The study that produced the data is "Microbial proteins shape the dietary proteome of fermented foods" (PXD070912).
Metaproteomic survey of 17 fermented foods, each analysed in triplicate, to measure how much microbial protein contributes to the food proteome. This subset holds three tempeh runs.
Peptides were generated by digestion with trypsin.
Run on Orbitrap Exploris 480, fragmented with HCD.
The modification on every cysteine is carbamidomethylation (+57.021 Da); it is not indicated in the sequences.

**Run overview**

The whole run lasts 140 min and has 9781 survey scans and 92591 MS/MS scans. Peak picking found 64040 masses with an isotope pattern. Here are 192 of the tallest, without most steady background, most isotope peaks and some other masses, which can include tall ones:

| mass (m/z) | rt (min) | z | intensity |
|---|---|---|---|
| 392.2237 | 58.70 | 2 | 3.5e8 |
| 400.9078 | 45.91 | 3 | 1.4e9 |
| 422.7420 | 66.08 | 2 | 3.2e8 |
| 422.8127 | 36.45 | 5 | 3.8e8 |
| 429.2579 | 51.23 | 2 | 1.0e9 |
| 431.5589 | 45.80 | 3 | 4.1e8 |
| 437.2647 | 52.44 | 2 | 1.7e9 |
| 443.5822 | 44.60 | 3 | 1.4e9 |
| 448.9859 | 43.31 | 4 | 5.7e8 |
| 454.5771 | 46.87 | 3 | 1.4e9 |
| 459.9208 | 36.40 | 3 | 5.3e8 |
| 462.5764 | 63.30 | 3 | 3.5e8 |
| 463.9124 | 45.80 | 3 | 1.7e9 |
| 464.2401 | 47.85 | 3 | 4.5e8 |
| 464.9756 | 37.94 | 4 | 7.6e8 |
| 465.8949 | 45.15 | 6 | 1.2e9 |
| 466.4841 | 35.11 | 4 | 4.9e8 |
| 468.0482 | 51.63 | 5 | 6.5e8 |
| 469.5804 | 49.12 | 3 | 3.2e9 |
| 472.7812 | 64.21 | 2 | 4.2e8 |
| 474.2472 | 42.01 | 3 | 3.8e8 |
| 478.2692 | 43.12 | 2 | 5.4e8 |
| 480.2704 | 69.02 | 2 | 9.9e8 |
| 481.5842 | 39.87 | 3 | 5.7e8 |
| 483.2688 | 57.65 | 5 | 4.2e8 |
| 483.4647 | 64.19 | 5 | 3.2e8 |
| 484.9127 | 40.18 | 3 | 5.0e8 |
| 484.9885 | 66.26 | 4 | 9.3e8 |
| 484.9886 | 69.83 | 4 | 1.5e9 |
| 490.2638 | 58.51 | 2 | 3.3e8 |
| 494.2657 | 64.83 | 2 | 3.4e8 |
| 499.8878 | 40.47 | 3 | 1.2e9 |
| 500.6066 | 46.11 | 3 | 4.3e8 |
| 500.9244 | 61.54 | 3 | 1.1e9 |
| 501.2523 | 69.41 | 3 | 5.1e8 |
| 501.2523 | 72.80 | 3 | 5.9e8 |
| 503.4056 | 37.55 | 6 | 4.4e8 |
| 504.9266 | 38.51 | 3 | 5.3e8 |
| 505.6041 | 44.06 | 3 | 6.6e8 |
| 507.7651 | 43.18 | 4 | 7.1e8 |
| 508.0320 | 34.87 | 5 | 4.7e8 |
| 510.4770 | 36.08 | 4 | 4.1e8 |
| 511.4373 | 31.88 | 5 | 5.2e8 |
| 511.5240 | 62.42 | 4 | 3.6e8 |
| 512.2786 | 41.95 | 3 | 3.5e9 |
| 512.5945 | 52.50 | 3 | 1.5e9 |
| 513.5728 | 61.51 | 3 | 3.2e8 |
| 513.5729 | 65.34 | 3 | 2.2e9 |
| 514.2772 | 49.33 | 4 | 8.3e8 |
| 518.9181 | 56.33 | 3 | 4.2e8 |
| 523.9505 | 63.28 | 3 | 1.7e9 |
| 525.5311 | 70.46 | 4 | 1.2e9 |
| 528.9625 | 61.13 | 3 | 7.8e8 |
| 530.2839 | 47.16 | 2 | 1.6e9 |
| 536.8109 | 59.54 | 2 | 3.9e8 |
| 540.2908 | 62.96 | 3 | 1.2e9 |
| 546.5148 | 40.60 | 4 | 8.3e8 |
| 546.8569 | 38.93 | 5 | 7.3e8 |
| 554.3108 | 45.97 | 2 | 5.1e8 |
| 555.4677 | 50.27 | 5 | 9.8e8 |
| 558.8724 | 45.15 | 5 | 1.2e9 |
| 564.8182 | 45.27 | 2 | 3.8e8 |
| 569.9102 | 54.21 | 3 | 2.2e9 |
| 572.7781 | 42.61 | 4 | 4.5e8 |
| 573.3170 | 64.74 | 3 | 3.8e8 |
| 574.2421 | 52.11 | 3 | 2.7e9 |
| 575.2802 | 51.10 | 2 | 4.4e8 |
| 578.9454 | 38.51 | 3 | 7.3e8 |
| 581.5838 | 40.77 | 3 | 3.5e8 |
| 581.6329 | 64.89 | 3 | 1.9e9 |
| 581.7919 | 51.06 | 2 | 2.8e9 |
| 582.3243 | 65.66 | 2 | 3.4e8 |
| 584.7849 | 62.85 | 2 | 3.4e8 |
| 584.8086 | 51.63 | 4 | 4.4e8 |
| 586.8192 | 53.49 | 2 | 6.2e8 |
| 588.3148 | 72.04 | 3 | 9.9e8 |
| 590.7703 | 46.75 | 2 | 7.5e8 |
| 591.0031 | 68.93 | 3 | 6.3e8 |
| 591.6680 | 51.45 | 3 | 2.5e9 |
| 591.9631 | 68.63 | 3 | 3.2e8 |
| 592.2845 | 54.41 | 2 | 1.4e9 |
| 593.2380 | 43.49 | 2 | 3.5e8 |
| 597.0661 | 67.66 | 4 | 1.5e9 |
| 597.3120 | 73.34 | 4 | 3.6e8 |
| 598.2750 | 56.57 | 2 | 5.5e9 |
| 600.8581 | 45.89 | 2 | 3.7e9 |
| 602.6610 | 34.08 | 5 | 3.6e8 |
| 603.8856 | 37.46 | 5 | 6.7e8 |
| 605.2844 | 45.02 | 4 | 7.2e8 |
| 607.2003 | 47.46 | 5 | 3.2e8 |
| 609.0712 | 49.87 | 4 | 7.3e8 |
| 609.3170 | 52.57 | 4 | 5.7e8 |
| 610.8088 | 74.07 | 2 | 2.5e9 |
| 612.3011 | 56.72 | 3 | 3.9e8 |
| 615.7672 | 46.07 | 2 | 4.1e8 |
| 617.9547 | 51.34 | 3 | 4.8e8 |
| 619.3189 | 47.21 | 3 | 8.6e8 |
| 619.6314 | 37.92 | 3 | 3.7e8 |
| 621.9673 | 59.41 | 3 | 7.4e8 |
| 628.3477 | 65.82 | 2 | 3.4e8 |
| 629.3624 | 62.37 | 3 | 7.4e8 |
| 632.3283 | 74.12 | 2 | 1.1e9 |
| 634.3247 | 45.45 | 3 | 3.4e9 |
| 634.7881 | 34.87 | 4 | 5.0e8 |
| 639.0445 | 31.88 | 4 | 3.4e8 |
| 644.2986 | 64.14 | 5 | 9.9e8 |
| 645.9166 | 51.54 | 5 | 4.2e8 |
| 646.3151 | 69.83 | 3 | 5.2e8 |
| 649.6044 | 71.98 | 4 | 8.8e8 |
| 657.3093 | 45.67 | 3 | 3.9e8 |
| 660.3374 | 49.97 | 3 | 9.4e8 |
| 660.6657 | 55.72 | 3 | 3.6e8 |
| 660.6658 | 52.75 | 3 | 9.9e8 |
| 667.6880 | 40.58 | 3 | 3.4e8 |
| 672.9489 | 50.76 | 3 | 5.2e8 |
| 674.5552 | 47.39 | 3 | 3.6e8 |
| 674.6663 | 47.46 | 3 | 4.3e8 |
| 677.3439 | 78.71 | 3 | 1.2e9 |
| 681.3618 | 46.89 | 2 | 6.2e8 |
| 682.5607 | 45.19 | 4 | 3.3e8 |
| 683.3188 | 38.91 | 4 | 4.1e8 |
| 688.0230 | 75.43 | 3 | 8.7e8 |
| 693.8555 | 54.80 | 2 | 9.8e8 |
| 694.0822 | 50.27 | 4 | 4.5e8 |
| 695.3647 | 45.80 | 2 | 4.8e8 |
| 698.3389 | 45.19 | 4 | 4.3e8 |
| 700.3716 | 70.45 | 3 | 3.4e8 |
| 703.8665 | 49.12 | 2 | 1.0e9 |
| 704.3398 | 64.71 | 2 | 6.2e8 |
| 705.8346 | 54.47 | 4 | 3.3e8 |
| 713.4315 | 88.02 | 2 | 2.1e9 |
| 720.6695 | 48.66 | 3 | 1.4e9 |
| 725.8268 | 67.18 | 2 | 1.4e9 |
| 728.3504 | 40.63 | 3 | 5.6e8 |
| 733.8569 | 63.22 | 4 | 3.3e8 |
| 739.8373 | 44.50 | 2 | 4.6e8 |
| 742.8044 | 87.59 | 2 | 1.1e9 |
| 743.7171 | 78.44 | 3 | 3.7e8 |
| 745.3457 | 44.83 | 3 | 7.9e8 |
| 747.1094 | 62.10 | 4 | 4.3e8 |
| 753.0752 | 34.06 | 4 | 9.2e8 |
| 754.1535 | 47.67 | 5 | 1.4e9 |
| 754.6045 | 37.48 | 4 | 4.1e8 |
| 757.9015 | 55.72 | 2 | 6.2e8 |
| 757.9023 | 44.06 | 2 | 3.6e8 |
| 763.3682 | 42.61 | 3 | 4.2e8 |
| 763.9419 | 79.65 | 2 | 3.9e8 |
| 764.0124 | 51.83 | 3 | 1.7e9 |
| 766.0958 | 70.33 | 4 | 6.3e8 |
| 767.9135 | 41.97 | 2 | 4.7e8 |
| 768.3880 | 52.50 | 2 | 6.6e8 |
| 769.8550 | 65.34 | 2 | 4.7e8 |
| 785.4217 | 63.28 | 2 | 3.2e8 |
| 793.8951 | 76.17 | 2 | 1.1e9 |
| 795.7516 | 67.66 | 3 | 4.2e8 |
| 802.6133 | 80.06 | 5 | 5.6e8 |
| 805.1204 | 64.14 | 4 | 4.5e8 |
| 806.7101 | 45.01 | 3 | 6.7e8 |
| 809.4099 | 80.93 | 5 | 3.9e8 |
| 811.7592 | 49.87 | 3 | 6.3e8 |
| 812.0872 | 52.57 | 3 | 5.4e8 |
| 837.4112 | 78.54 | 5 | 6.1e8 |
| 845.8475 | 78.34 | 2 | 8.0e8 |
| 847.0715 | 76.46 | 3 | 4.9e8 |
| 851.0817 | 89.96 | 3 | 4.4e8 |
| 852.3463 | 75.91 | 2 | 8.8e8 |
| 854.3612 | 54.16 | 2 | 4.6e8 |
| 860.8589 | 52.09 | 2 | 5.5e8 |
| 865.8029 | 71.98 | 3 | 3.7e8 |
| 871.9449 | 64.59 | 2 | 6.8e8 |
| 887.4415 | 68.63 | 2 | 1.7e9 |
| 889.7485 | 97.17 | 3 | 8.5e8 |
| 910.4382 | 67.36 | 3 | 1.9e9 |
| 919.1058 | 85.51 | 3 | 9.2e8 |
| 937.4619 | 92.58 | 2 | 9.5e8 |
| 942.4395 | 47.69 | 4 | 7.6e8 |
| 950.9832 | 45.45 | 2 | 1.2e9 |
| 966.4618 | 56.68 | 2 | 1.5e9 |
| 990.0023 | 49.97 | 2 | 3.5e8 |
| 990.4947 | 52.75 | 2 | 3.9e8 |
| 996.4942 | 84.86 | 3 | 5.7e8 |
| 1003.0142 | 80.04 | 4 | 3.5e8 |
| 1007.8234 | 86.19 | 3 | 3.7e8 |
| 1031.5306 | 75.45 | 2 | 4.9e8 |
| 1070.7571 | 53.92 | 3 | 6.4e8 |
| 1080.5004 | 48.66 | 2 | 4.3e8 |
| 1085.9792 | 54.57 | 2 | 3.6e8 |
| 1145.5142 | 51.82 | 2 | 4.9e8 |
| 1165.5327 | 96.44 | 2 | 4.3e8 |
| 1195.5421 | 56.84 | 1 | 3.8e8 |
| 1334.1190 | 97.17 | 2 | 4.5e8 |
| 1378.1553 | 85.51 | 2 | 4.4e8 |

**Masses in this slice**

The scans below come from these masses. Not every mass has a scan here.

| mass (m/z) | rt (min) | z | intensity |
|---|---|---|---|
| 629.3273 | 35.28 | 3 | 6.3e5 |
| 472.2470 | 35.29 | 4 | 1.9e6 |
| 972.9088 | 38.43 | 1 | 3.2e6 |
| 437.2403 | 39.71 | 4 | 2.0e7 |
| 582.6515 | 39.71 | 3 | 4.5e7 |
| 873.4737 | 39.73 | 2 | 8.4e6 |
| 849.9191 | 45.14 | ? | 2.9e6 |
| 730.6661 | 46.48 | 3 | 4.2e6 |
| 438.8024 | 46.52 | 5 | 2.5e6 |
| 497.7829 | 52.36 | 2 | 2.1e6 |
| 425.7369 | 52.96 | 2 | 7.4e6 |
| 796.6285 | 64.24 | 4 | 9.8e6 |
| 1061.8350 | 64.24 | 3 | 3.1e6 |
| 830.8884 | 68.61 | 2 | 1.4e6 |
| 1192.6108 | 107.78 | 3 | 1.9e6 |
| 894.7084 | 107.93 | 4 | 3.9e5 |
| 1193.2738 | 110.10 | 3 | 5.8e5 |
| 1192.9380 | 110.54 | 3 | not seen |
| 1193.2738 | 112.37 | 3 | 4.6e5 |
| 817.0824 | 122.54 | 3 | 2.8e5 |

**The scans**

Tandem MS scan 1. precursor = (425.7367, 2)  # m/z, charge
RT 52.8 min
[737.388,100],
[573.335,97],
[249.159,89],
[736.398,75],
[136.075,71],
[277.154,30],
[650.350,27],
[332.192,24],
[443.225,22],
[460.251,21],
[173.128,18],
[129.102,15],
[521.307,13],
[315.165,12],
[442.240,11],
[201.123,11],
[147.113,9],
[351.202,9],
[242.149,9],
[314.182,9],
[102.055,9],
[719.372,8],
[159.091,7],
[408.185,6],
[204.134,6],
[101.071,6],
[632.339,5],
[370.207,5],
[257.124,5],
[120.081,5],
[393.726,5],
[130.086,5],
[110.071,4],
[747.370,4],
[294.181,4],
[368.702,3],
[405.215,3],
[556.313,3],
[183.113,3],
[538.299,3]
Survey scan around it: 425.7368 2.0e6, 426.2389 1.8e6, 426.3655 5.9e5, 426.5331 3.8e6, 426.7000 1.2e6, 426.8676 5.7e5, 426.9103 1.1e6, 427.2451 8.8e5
Candidates: {"LSEGLGFK": "99%"}
Identified fragments: immonium E 102.055, immonium F 120.081, y1-H2O 129.102, y1-NH3 130.086, y1 147.113, a2 173.128, b2-H2O 183.113, b2 201.123, y2-NH3 277.154, y2 294.181, y3 351.202, y5 521.307, y6-H2O 632.339, y6 650.350, y7-H2O 719.372, y7 737.388

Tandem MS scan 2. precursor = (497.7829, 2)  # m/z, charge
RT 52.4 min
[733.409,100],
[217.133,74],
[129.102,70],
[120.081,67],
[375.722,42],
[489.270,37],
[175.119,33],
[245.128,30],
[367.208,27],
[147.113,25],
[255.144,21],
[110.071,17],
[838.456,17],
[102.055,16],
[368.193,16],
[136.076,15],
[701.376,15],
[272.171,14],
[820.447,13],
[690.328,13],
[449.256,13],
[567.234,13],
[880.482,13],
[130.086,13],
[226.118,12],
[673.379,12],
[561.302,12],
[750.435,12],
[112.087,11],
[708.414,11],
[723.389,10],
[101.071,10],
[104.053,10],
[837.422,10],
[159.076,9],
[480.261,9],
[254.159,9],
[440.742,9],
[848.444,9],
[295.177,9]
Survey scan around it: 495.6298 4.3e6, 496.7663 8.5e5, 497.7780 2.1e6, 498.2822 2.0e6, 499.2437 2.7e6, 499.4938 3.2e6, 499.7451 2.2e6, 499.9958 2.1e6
Candidates: {"PFPRPQPR": "95%"}
Identified fragments: immonium Q 101.071, immonium R-NH3 112.087, immonium F 120.081, y1 175.119, a2 217.133, internal-PQ 226.118, b2 245.128, y2-H2O 254.159, y2-NH3 255.144, y2 272.171, y6-NH3^2 367.208, y6^2 375.722, y7-NH3^2 440.742, y7^2 449.256, y4-NH3 480.261, precursor-NH3^2 489.270, b6 723.389, y6-NH3 733.409, y6 750.435, b7 820.447, y7-NH3 880.482

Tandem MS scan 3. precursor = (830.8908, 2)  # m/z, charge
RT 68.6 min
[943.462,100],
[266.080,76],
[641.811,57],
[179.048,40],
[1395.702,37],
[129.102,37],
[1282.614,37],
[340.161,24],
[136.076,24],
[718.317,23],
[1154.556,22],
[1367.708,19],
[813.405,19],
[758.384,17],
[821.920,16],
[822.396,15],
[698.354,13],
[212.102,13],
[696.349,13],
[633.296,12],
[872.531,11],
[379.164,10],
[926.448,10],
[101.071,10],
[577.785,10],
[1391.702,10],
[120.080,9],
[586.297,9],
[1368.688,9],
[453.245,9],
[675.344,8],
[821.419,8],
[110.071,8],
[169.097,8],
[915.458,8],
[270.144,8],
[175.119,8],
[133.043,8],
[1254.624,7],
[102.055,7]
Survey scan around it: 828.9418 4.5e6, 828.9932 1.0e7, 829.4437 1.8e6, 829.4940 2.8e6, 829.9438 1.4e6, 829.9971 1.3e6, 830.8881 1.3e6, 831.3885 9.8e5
Candidates: {"FRLPEDANPNQISC": "90%"}
Identified fragments: immonium Q 101.071, immonium E 102.055, immonium F 120.080, immonium C(cam) 133.043, y1 179.048, internal-NP 212.102, y2 266.080, internal-PNQ 340.161, y3 379.164, internal-PNQI 453.245, b10^2 577.785, b11-NH3^2 633.296, b11^2 641.811, b12^2 698.354, y6 718.317, b6 758.384, b8 943.462, b10 1154.556, a11 1254.624, b11 1282.614, a12 1367.708, b12 1395.702

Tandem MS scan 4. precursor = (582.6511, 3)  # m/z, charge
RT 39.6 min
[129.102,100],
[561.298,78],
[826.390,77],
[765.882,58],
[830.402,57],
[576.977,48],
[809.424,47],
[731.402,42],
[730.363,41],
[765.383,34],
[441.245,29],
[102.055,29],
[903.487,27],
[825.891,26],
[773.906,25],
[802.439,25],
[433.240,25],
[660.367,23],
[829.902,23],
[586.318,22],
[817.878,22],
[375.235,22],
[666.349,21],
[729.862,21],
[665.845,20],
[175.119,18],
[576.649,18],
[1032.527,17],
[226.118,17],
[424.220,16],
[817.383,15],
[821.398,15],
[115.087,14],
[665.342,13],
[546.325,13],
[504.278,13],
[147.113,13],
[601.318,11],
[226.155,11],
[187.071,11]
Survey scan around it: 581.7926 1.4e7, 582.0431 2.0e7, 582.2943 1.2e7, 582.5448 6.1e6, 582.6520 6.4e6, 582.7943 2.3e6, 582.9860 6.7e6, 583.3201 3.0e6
Candidates: {"KAGESIKETAANIGASAK": "99%"}
Identified fragments: immonium E 102.055, y1-H2O 129.102, y1 147.113, y5 433.240, y6 546.325, precursor-H2O^3 576.649, precursor-NH3^3 576.977, b6 586.318, y7 660.367, y8 731.402, y16^2 773.906, y9 802.439, y17^2 809.424, y10 903.487, y11 1032.527
Further peaks fit a co-eluting peptide: KPSQPQEAEERPSEGIGETVR [z=4] - y1 175.119, b2 226.155, y3 375.235, b4 441.245, y4 504.278, y5 561.298

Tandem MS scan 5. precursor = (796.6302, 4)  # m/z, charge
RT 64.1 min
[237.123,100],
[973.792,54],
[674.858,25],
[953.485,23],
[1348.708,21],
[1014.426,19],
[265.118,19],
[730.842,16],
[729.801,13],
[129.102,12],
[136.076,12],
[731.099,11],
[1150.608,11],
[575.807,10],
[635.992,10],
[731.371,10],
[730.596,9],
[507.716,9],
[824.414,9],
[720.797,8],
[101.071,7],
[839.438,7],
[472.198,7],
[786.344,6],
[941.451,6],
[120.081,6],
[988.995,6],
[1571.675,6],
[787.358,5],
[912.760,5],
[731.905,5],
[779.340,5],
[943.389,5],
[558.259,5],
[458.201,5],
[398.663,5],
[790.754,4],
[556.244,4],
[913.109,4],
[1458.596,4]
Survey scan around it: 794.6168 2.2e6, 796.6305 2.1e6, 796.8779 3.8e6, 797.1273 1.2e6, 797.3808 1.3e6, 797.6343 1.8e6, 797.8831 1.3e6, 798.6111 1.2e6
Candidates: {"TYPSSGSHDQFAPMSELPTPTKPQYTSTK": "90%"}
Identified fragments: immonium Q 101.071, immonium F 120.081, y1-H2O 129.102, immonium Y 136.076, a2 237.123, b2 265.118, internal-PMSEL 558.259, y10^2 575.807, y17^3 635.992, y12^2 674.858, y27^4 730.596, y27^4 M+1 730.842, y27^4 M+2 731.099, b22^3 787.358, y7 824.414, y15^2 839.438, y26^3 941.451, y17^2 953.485, y27^3 973.792, y18^2 988.995, y10 1150.608, y12 1348.708

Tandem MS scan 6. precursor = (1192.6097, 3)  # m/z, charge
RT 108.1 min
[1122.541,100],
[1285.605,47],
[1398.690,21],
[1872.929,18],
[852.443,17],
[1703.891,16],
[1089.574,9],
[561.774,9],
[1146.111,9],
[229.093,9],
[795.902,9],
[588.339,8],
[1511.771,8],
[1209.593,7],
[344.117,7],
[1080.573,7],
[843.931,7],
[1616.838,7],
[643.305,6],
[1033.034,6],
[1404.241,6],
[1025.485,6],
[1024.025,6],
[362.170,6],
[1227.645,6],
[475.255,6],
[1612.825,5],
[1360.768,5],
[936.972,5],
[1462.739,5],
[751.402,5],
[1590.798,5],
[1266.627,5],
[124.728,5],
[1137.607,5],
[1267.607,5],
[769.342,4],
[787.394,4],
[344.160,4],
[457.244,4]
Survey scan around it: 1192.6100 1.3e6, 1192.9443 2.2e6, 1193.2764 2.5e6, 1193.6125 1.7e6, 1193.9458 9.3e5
Candidates: {"NNDPSLQGNRLGPVQLPYTLLYPSSEEGLTFR": "90%"}
Identified fragments: b2 229.093, b3 344.117, internal-PYT-H2O 344.160, internal-PYT 362.170, internal-LPYT 475.255, y10^2 561.774, internal-PYTLL 588.339, y11^2 643.305, internal-PYTLLY 751.402, b7 769.342, b15-NH3^2 787.394, b15^2 795.902, b16-NH3^2 843.931, b16^2 852.443, y16^2 936.972, b19-H2O^2 1024.025, y9 1025.485, b19^2 1033.034, b20-H2O^2 1080.573, b20^2 1089.574, y10 1122.541, b21-NH3^2 1137.607, b21^2 1146.111, b11 1209.593, b22^2 1227.645, b12 1266.627, y11-H2O 1267.607, y11 1285.605, y12 1398.690, y25^2 1404.241, b14 1462.739, y13 1511.771, b15 1590.798, y14 1612.825, y29^2 1616.838, b16 1703.891, y16 1872.929

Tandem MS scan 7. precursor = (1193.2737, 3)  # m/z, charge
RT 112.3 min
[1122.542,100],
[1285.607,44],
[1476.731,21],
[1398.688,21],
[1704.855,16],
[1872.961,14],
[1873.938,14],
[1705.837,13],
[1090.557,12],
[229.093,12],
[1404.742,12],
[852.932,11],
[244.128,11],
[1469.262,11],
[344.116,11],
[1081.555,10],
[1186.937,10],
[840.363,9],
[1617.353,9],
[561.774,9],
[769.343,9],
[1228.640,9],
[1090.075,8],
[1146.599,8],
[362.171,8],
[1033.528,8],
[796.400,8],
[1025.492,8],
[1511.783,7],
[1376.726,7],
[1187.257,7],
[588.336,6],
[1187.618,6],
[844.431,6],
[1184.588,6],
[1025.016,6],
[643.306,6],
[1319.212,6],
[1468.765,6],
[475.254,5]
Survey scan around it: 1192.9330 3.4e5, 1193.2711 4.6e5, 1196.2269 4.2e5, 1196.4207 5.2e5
Candidates: {"NNDPSLQGNRLGPVQ(deam)LPYTLLYPSSEEGLTFR selected as M+1": "85%"}
Identified fragments: b2 229.093, b3 344.116, internal-PYT 362.171, internal-LPYT 475.254, y10^2 561.774, internal-PYTLL 588.336, y11^2 643.306, b7 769.343, b15^2 796.400, b16-NH3^2 844.431, b16^2 852.932, b19-NH3^2 1025.016, y9 1025.492, b19^2 1033.528, b20-NH3^2 1081.555, b20^2 1090.075, y10 1122.542, b21^2 1146.599, y21^2 1184.588, precursor-H2O^3 1186.937, precursor-NH3^3 1187.257, y11 1285.607, y23^2 1319.212, y12 1398.688, y25^2 1404.742, y26^2 1468.765, y26^2 M+1 1469.262, y13 1511.783, y29^2 1617.353, b16 1704.855, y16 1872.961

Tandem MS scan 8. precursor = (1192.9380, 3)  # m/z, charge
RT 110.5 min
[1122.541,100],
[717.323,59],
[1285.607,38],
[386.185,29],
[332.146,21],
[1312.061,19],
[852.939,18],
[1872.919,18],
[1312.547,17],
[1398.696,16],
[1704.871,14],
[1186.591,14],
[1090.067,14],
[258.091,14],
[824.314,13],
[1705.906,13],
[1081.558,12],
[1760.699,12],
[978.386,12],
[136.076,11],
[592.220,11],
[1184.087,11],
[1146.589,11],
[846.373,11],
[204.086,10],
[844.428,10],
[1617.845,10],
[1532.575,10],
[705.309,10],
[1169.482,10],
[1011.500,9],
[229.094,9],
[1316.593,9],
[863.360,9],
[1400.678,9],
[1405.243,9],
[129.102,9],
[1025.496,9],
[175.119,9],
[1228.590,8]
Candidates: {"NNDPSLQGN(deam)RLGPVQLPYTLLYPSSEEGLTFR": "30%", "NNDPSLQ(deam)GNRLGPVQLPYTLLYPSSEEGLTFR": "10%", "NNDPSLQGNRLGPVQ(deam)LPYTLLYPSSEEGLTFR": "5%"}
Same sequence; the site is what is uncertain.
Identified fragments for the first candidate: immonium Y 136.076, y1 175.119, b2 229.094, b16-NH3^2 844.428, b16^2 852.939, y9 1025.496, b20-NH3^2 1081.558, b20^2 1090.067, y10 1122.541, b21^2 1146.589, y11 1285.607, y12 1398.696, b16 1704.871, y16 1872.919

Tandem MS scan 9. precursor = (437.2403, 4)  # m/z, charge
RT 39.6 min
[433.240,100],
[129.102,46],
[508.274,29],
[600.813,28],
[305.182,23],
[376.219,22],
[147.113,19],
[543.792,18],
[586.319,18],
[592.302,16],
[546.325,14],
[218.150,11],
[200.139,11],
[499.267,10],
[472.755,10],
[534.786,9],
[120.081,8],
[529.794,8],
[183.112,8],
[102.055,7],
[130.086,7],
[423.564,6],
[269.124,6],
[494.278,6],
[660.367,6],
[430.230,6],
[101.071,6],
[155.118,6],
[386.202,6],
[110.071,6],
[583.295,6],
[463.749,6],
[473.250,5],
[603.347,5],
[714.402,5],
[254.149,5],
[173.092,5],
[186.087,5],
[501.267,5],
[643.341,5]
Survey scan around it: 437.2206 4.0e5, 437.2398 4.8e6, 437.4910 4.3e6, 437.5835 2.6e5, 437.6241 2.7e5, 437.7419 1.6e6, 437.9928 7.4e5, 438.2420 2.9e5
Same neutral mass as scan 4, at another charge and at about the same time. Recurring here: that scan's b6, y1, y5, y6 and y7.
Candidates: {"KAGESIKETAANIGASAK": "99%"}
Identified fragments: immonium E 102.055, b3-H2O^2 120.081, y1-H2O 129.102, y1-NH3 130.086, y1 147.113, internal-TA 173.092, b2-NH3 183.112, internal-AN 186.087, b2 200.139, y2 218.150, y3 305.182, y4 376.219, b4 386.202, internal-KETA 430.230, y5 433.240, b9-H2O^2 463.749, b9^2 472.755, b10-H2O^2 499.267, b10^2 508.274, b11-H2O^2 534.786, b11^2 543.792, y6 546.325, b6 586.319, b12-NH3^2 592.302, b12^2 600.813, y7-NH3 643.341, y7 660.367

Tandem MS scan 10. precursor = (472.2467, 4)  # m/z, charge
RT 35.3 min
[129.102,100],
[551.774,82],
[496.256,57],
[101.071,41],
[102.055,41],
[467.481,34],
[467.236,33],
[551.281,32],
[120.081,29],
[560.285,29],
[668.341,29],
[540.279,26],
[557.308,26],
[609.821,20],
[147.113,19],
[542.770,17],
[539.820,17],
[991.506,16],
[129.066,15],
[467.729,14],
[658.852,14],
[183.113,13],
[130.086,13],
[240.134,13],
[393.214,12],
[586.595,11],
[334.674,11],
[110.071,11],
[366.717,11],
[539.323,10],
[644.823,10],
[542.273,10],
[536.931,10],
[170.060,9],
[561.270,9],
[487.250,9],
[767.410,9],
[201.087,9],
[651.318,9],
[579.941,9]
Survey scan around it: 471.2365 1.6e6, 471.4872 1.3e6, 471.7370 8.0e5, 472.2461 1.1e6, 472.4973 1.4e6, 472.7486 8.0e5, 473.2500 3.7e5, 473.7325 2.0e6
Candidates: {"KYTFQVQSGDAEKKEK": "90%"}
Identified fragments: immonium Q 101.071, immonium E 102.055, immonium F 120.081, y1-H2O 129.102, y1-NH3 130.086, y1 147.113, internal-AE 201.087, b5^2 334.674, y6^2 366.717, b3 393.214, y9-H2O^2 487.250, y9^2 496.256, b4 540.279, y10-H2O^2 551.281, y10-NH3^2 551.774, y10^2 560.285, y11^2 609.821, b5-NH3 651.318, b5 668.341, b6 767.410, y9 991.506

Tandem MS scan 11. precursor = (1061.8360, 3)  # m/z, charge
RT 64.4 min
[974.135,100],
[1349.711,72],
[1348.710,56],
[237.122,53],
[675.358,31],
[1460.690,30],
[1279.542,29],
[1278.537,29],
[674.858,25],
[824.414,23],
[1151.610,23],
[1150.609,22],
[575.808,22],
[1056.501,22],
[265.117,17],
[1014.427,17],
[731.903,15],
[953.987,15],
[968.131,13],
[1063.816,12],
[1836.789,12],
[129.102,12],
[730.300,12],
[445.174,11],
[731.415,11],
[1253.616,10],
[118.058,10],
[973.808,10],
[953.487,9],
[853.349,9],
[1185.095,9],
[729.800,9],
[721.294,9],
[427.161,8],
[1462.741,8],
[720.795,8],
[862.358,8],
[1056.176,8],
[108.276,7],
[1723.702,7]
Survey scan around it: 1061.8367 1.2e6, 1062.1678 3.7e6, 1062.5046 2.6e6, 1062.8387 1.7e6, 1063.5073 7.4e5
The same neutral mass as scan 5, in a different charge state and at about the same time. Recurring here: scan 5's b2, y7, y10, y10^2, y12, y12^2 and y17^2.
Candidates: {"TYPSSGSHDQFAPMSELPTPTKPQYTSTK": "60%"}
Identified fragments: y1-H2O 129.102, a2 237.122, b2 265.117, internal-PMSE 445.174, y10^2 575.808, y12^2 674.858, y12^2 M+1 675.358, y7 824.414, b16-NH3^2 853.349, y17^2 953.487, y17^2 M+1 953.987, y10 1150.609, y10 M+1 1151.610, b12 1278.537, b12 M+1 1279.542, y12 1348.710, y12 M+1 1349.711

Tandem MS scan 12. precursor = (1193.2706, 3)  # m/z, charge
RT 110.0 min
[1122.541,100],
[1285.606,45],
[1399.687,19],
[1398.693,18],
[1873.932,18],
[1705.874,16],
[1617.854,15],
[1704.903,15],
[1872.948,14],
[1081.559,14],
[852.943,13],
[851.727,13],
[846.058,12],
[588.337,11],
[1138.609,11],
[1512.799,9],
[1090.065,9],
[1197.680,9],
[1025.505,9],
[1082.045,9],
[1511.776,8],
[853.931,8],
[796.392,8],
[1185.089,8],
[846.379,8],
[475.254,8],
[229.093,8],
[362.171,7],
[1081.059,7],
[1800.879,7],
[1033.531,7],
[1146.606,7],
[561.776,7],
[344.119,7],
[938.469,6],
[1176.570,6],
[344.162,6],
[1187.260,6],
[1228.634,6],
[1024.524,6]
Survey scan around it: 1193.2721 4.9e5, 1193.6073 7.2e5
Candidates: {"NNDPSLQ(deam)GNRLGPVQLPYTLLYPSSEEGLTFR selected as M+1": "50%", "NNDPSLQGNRLGPVQ(deam)LPYTLLYPSSEEGLTFR selected as M+1": "35%"}
Identified fragments for the first candidate: b2 229.093, b3 344.119, internal-PYT-H2O 344.162, internal-PYT 362.171, internal-LPYT 475.254, y10^2 561.776, internal-PYTLL 588.337, b15^2 796.392, b16^2 852.943, y8 938.469, b19-H2O^2 1024.524, y9 1025.505, b19^2 1033.531, b20-H2O^2 1081.059, b20-NH3^2 1081.559, b20^2 1090.065, y10 1122.541, b21^2 1146.606, precursor-NH3^3 1187.260, y11 1285.606, y12 1398.693, y12 M+1 1399.687, y13 1511.776, y16 1872.948

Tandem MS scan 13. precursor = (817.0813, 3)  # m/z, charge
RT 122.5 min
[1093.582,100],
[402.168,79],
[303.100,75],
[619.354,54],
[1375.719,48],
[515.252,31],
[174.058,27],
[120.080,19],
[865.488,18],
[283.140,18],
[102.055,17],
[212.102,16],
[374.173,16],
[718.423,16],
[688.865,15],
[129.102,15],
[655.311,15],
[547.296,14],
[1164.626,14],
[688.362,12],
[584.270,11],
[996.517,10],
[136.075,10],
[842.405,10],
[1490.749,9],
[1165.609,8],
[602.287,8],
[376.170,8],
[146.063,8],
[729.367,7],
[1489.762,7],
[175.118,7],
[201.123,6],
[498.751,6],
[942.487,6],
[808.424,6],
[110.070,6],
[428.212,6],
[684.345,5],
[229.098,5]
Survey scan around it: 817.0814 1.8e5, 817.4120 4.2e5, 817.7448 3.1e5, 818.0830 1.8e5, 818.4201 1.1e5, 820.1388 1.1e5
Candidates: {"(ac)-MEVISASSLNPNAPMFVPLAYR": "99%"}
Identified fragments: immonium E 102.055, immonium F 120.080, immonium Y 136.075, a1 146.063, b1 174.058, y1 175.118, internal-IS 201.123, internal-NP 212.102, internal-PM 229.098, internal-PNA 283.140, b2 303.100, a3 374.173, internal-PMF 376.170, b3 402.168, b4 515.252, y9^2 547.296, b5-H2O 584.270, b5 602.287, y5 619.354, b6-H2O 655.311, y12^2 688.362, y12^2 M+1 688.865, y6 718.423, y7 865.488, y9 1093.582, y10 1164.626, y12 1375.719, y13 1489.762

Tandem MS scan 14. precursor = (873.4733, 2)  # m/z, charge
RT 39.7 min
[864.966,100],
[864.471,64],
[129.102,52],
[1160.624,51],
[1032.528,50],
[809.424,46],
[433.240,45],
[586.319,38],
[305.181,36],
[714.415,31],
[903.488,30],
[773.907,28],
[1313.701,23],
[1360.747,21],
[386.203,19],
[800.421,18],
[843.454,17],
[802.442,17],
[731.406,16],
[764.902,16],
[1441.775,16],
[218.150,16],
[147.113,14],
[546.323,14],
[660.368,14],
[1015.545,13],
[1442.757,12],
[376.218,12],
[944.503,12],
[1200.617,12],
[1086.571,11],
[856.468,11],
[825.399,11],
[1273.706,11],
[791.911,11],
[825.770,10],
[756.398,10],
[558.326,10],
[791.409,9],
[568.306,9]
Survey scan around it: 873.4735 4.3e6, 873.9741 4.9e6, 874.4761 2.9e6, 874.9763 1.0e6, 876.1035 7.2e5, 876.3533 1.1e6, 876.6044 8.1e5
The same neutral mass as scan 9, in a different charge state and at about the same time. Shared peaks include that scan's b6, y1, y2, y3, y4, y5, y6 and y7.
Candidates: {"KAGESIKETAANIGASAK": "99%"}
Identified fragments: y1-H2O 129.102, y1 147.113, y2 218.150, y3 305.181, y4 376.218, b4 386.203, y5 433.240, y6 546.323, a6 558.326, b6-H2O 568.306, b6 586.319, y7 660.368, b7 714.415, y8 731.406, b16^2 764.902, y16^2 773.907, b17-H2O^2 791.409, b17-NH3^2 791.911, b17^2 800.421, y9 802.442, y17^2 809.424, b8 843.454, precursor-H2O^2 864.471, precursor-NH3^2 864.966, y10 903.488, b9 944.503, b10 1015.545, y11 1032.528, b11 1086.571, y12 1160.624, b12 1200.617, y13 1273.706, b13 1313.701, y14 1360.747, b15 1441.775

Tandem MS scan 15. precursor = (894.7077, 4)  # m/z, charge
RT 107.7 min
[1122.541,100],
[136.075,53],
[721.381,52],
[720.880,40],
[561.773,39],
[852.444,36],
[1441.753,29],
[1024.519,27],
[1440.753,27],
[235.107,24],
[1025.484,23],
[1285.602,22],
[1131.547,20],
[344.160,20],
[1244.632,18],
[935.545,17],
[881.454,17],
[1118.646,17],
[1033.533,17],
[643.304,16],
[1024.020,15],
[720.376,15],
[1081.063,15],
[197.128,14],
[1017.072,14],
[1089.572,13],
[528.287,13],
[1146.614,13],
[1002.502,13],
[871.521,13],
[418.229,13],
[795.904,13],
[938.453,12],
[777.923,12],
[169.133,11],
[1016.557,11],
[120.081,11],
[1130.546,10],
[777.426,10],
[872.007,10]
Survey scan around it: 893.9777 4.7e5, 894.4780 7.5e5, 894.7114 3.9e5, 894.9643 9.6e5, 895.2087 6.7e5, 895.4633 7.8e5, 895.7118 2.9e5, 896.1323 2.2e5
Same neutral mass as scan 6, at another charge and at about the same time. Recurring here: scan 6's b15^2, b16^2, b20^2, y9, y10, y10^2, y11 and y11^2.
Candidates: {"NNDPSLQGNRLGPVQLPYTLLYPSSEEGLTFR": "60%"}
Identified fragments: immonium F 120.081, immonium Y 136.075, internal-PV-CO 169.133, internal-PV 197.128, y10^2 561.773, y11^2 643.304, b15^2 795.904, b16^2 852.444, y8 938.453, b19-H2O^2 1024.020, b19-NH3^2 1024.519, y9 1025.484, b20-NH3^2 1081.063, b20^2 1089.572, y10 1122.541, y11 1285.602

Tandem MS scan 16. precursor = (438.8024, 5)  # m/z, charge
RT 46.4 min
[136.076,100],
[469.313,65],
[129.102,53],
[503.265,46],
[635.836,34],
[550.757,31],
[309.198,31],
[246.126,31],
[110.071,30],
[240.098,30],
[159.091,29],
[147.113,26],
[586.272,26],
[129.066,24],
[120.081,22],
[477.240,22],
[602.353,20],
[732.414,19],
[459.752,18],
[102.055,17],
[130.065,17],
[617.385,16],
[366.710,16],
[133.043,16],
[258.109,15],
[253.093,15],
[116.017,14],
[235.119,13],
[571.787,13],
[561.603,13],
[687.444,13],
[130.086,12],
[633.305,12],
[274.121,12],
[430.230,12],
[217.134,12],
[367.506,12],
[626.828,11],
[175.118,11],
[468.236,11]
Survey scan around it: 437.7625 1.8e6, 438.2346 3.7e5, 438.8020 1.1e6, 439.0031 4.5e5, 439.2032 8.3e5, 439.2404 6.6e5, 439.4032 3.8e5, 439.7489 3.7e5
Candidates: {"EQYSCDHPPASWDWRKK": "99%"}
Identified fragments: a1 102.055, immonium H 110.071, y1-H2O 129.102, y1-NH3 130.086, immonium C(cam) 133.043, immonium Y 136.076, y1 147.113, immonium W 159.091, internal-HP 235.119, b2-H2O 240.098, internal-DH 253.093, b2 258.109, y4^2 309.198, y5^2 366.710, y6^2 459.752, y7^2 503.265, y13^3 561.603, y4 617.385, y10-H2O^2 626.828, y10^2 635.836, y5 732.414

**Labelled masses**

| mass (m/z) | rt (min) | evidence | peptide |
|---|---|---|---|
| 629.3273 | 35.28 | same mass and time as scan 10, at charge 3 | KYTFQVQSGDAEKKEK |
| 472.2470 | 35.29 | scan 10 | KYTFQVQSGDAEKKEK |
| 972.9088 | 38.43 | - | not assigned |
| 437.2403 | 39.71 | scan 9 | KAGESIKETAANIGASAK |
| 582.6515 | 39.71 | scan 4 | KAGESIKETAANIGASAK |
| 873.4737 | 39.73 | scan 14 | KAGESIKETAANIGASAK |
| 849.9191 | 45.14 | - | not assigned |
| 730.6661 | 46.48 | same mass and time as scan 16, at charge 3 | EQYSCDHPPASWDWRKK |
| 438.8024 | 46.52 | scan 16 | EQYSCDHPPASWDWRKK |
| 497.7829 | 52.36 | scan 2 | PFPRPQPR |
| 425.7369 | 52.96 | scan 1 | LSEGLGFK |
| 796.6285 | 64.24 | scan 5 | TYPSSGSHDQFAPMSELPTPTKPQYTSTK |
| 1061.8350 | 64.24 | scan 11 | TYPSSGSHDQFAPMSELPTPTKPQYTSTK (uncertain) |
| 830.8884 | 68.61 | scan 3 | FRLPEDANPNQISC |
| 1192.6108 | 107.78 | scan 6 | NNDPSLQGNRLGPVQLPYTLLYPSSEEGLTFR |
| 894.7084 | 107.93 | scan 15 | NNDPSLQGNRLGPVQLPYTLLYPSSEEGLTFR (uncertain) |
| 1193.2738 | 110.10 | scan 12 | NNDPSLQ(deam)GNRLGPVQLPYTLLYPSSEEGLTFR selected as M+1 (uncertain) |
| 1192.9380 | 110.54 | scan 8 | NNDPSLQGN(deam)RLGPVQLPYTLLYPSSEEGLTFR (only a guess) |
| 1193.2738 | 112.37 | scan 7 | NNDPSLQGNRLGPVQ(deam)LPYTLLYPSSEEGLTFR selected as M+1 |
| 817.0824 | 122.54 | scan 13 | (ac)-MEVISASSLNPNAPMFVPLAYR |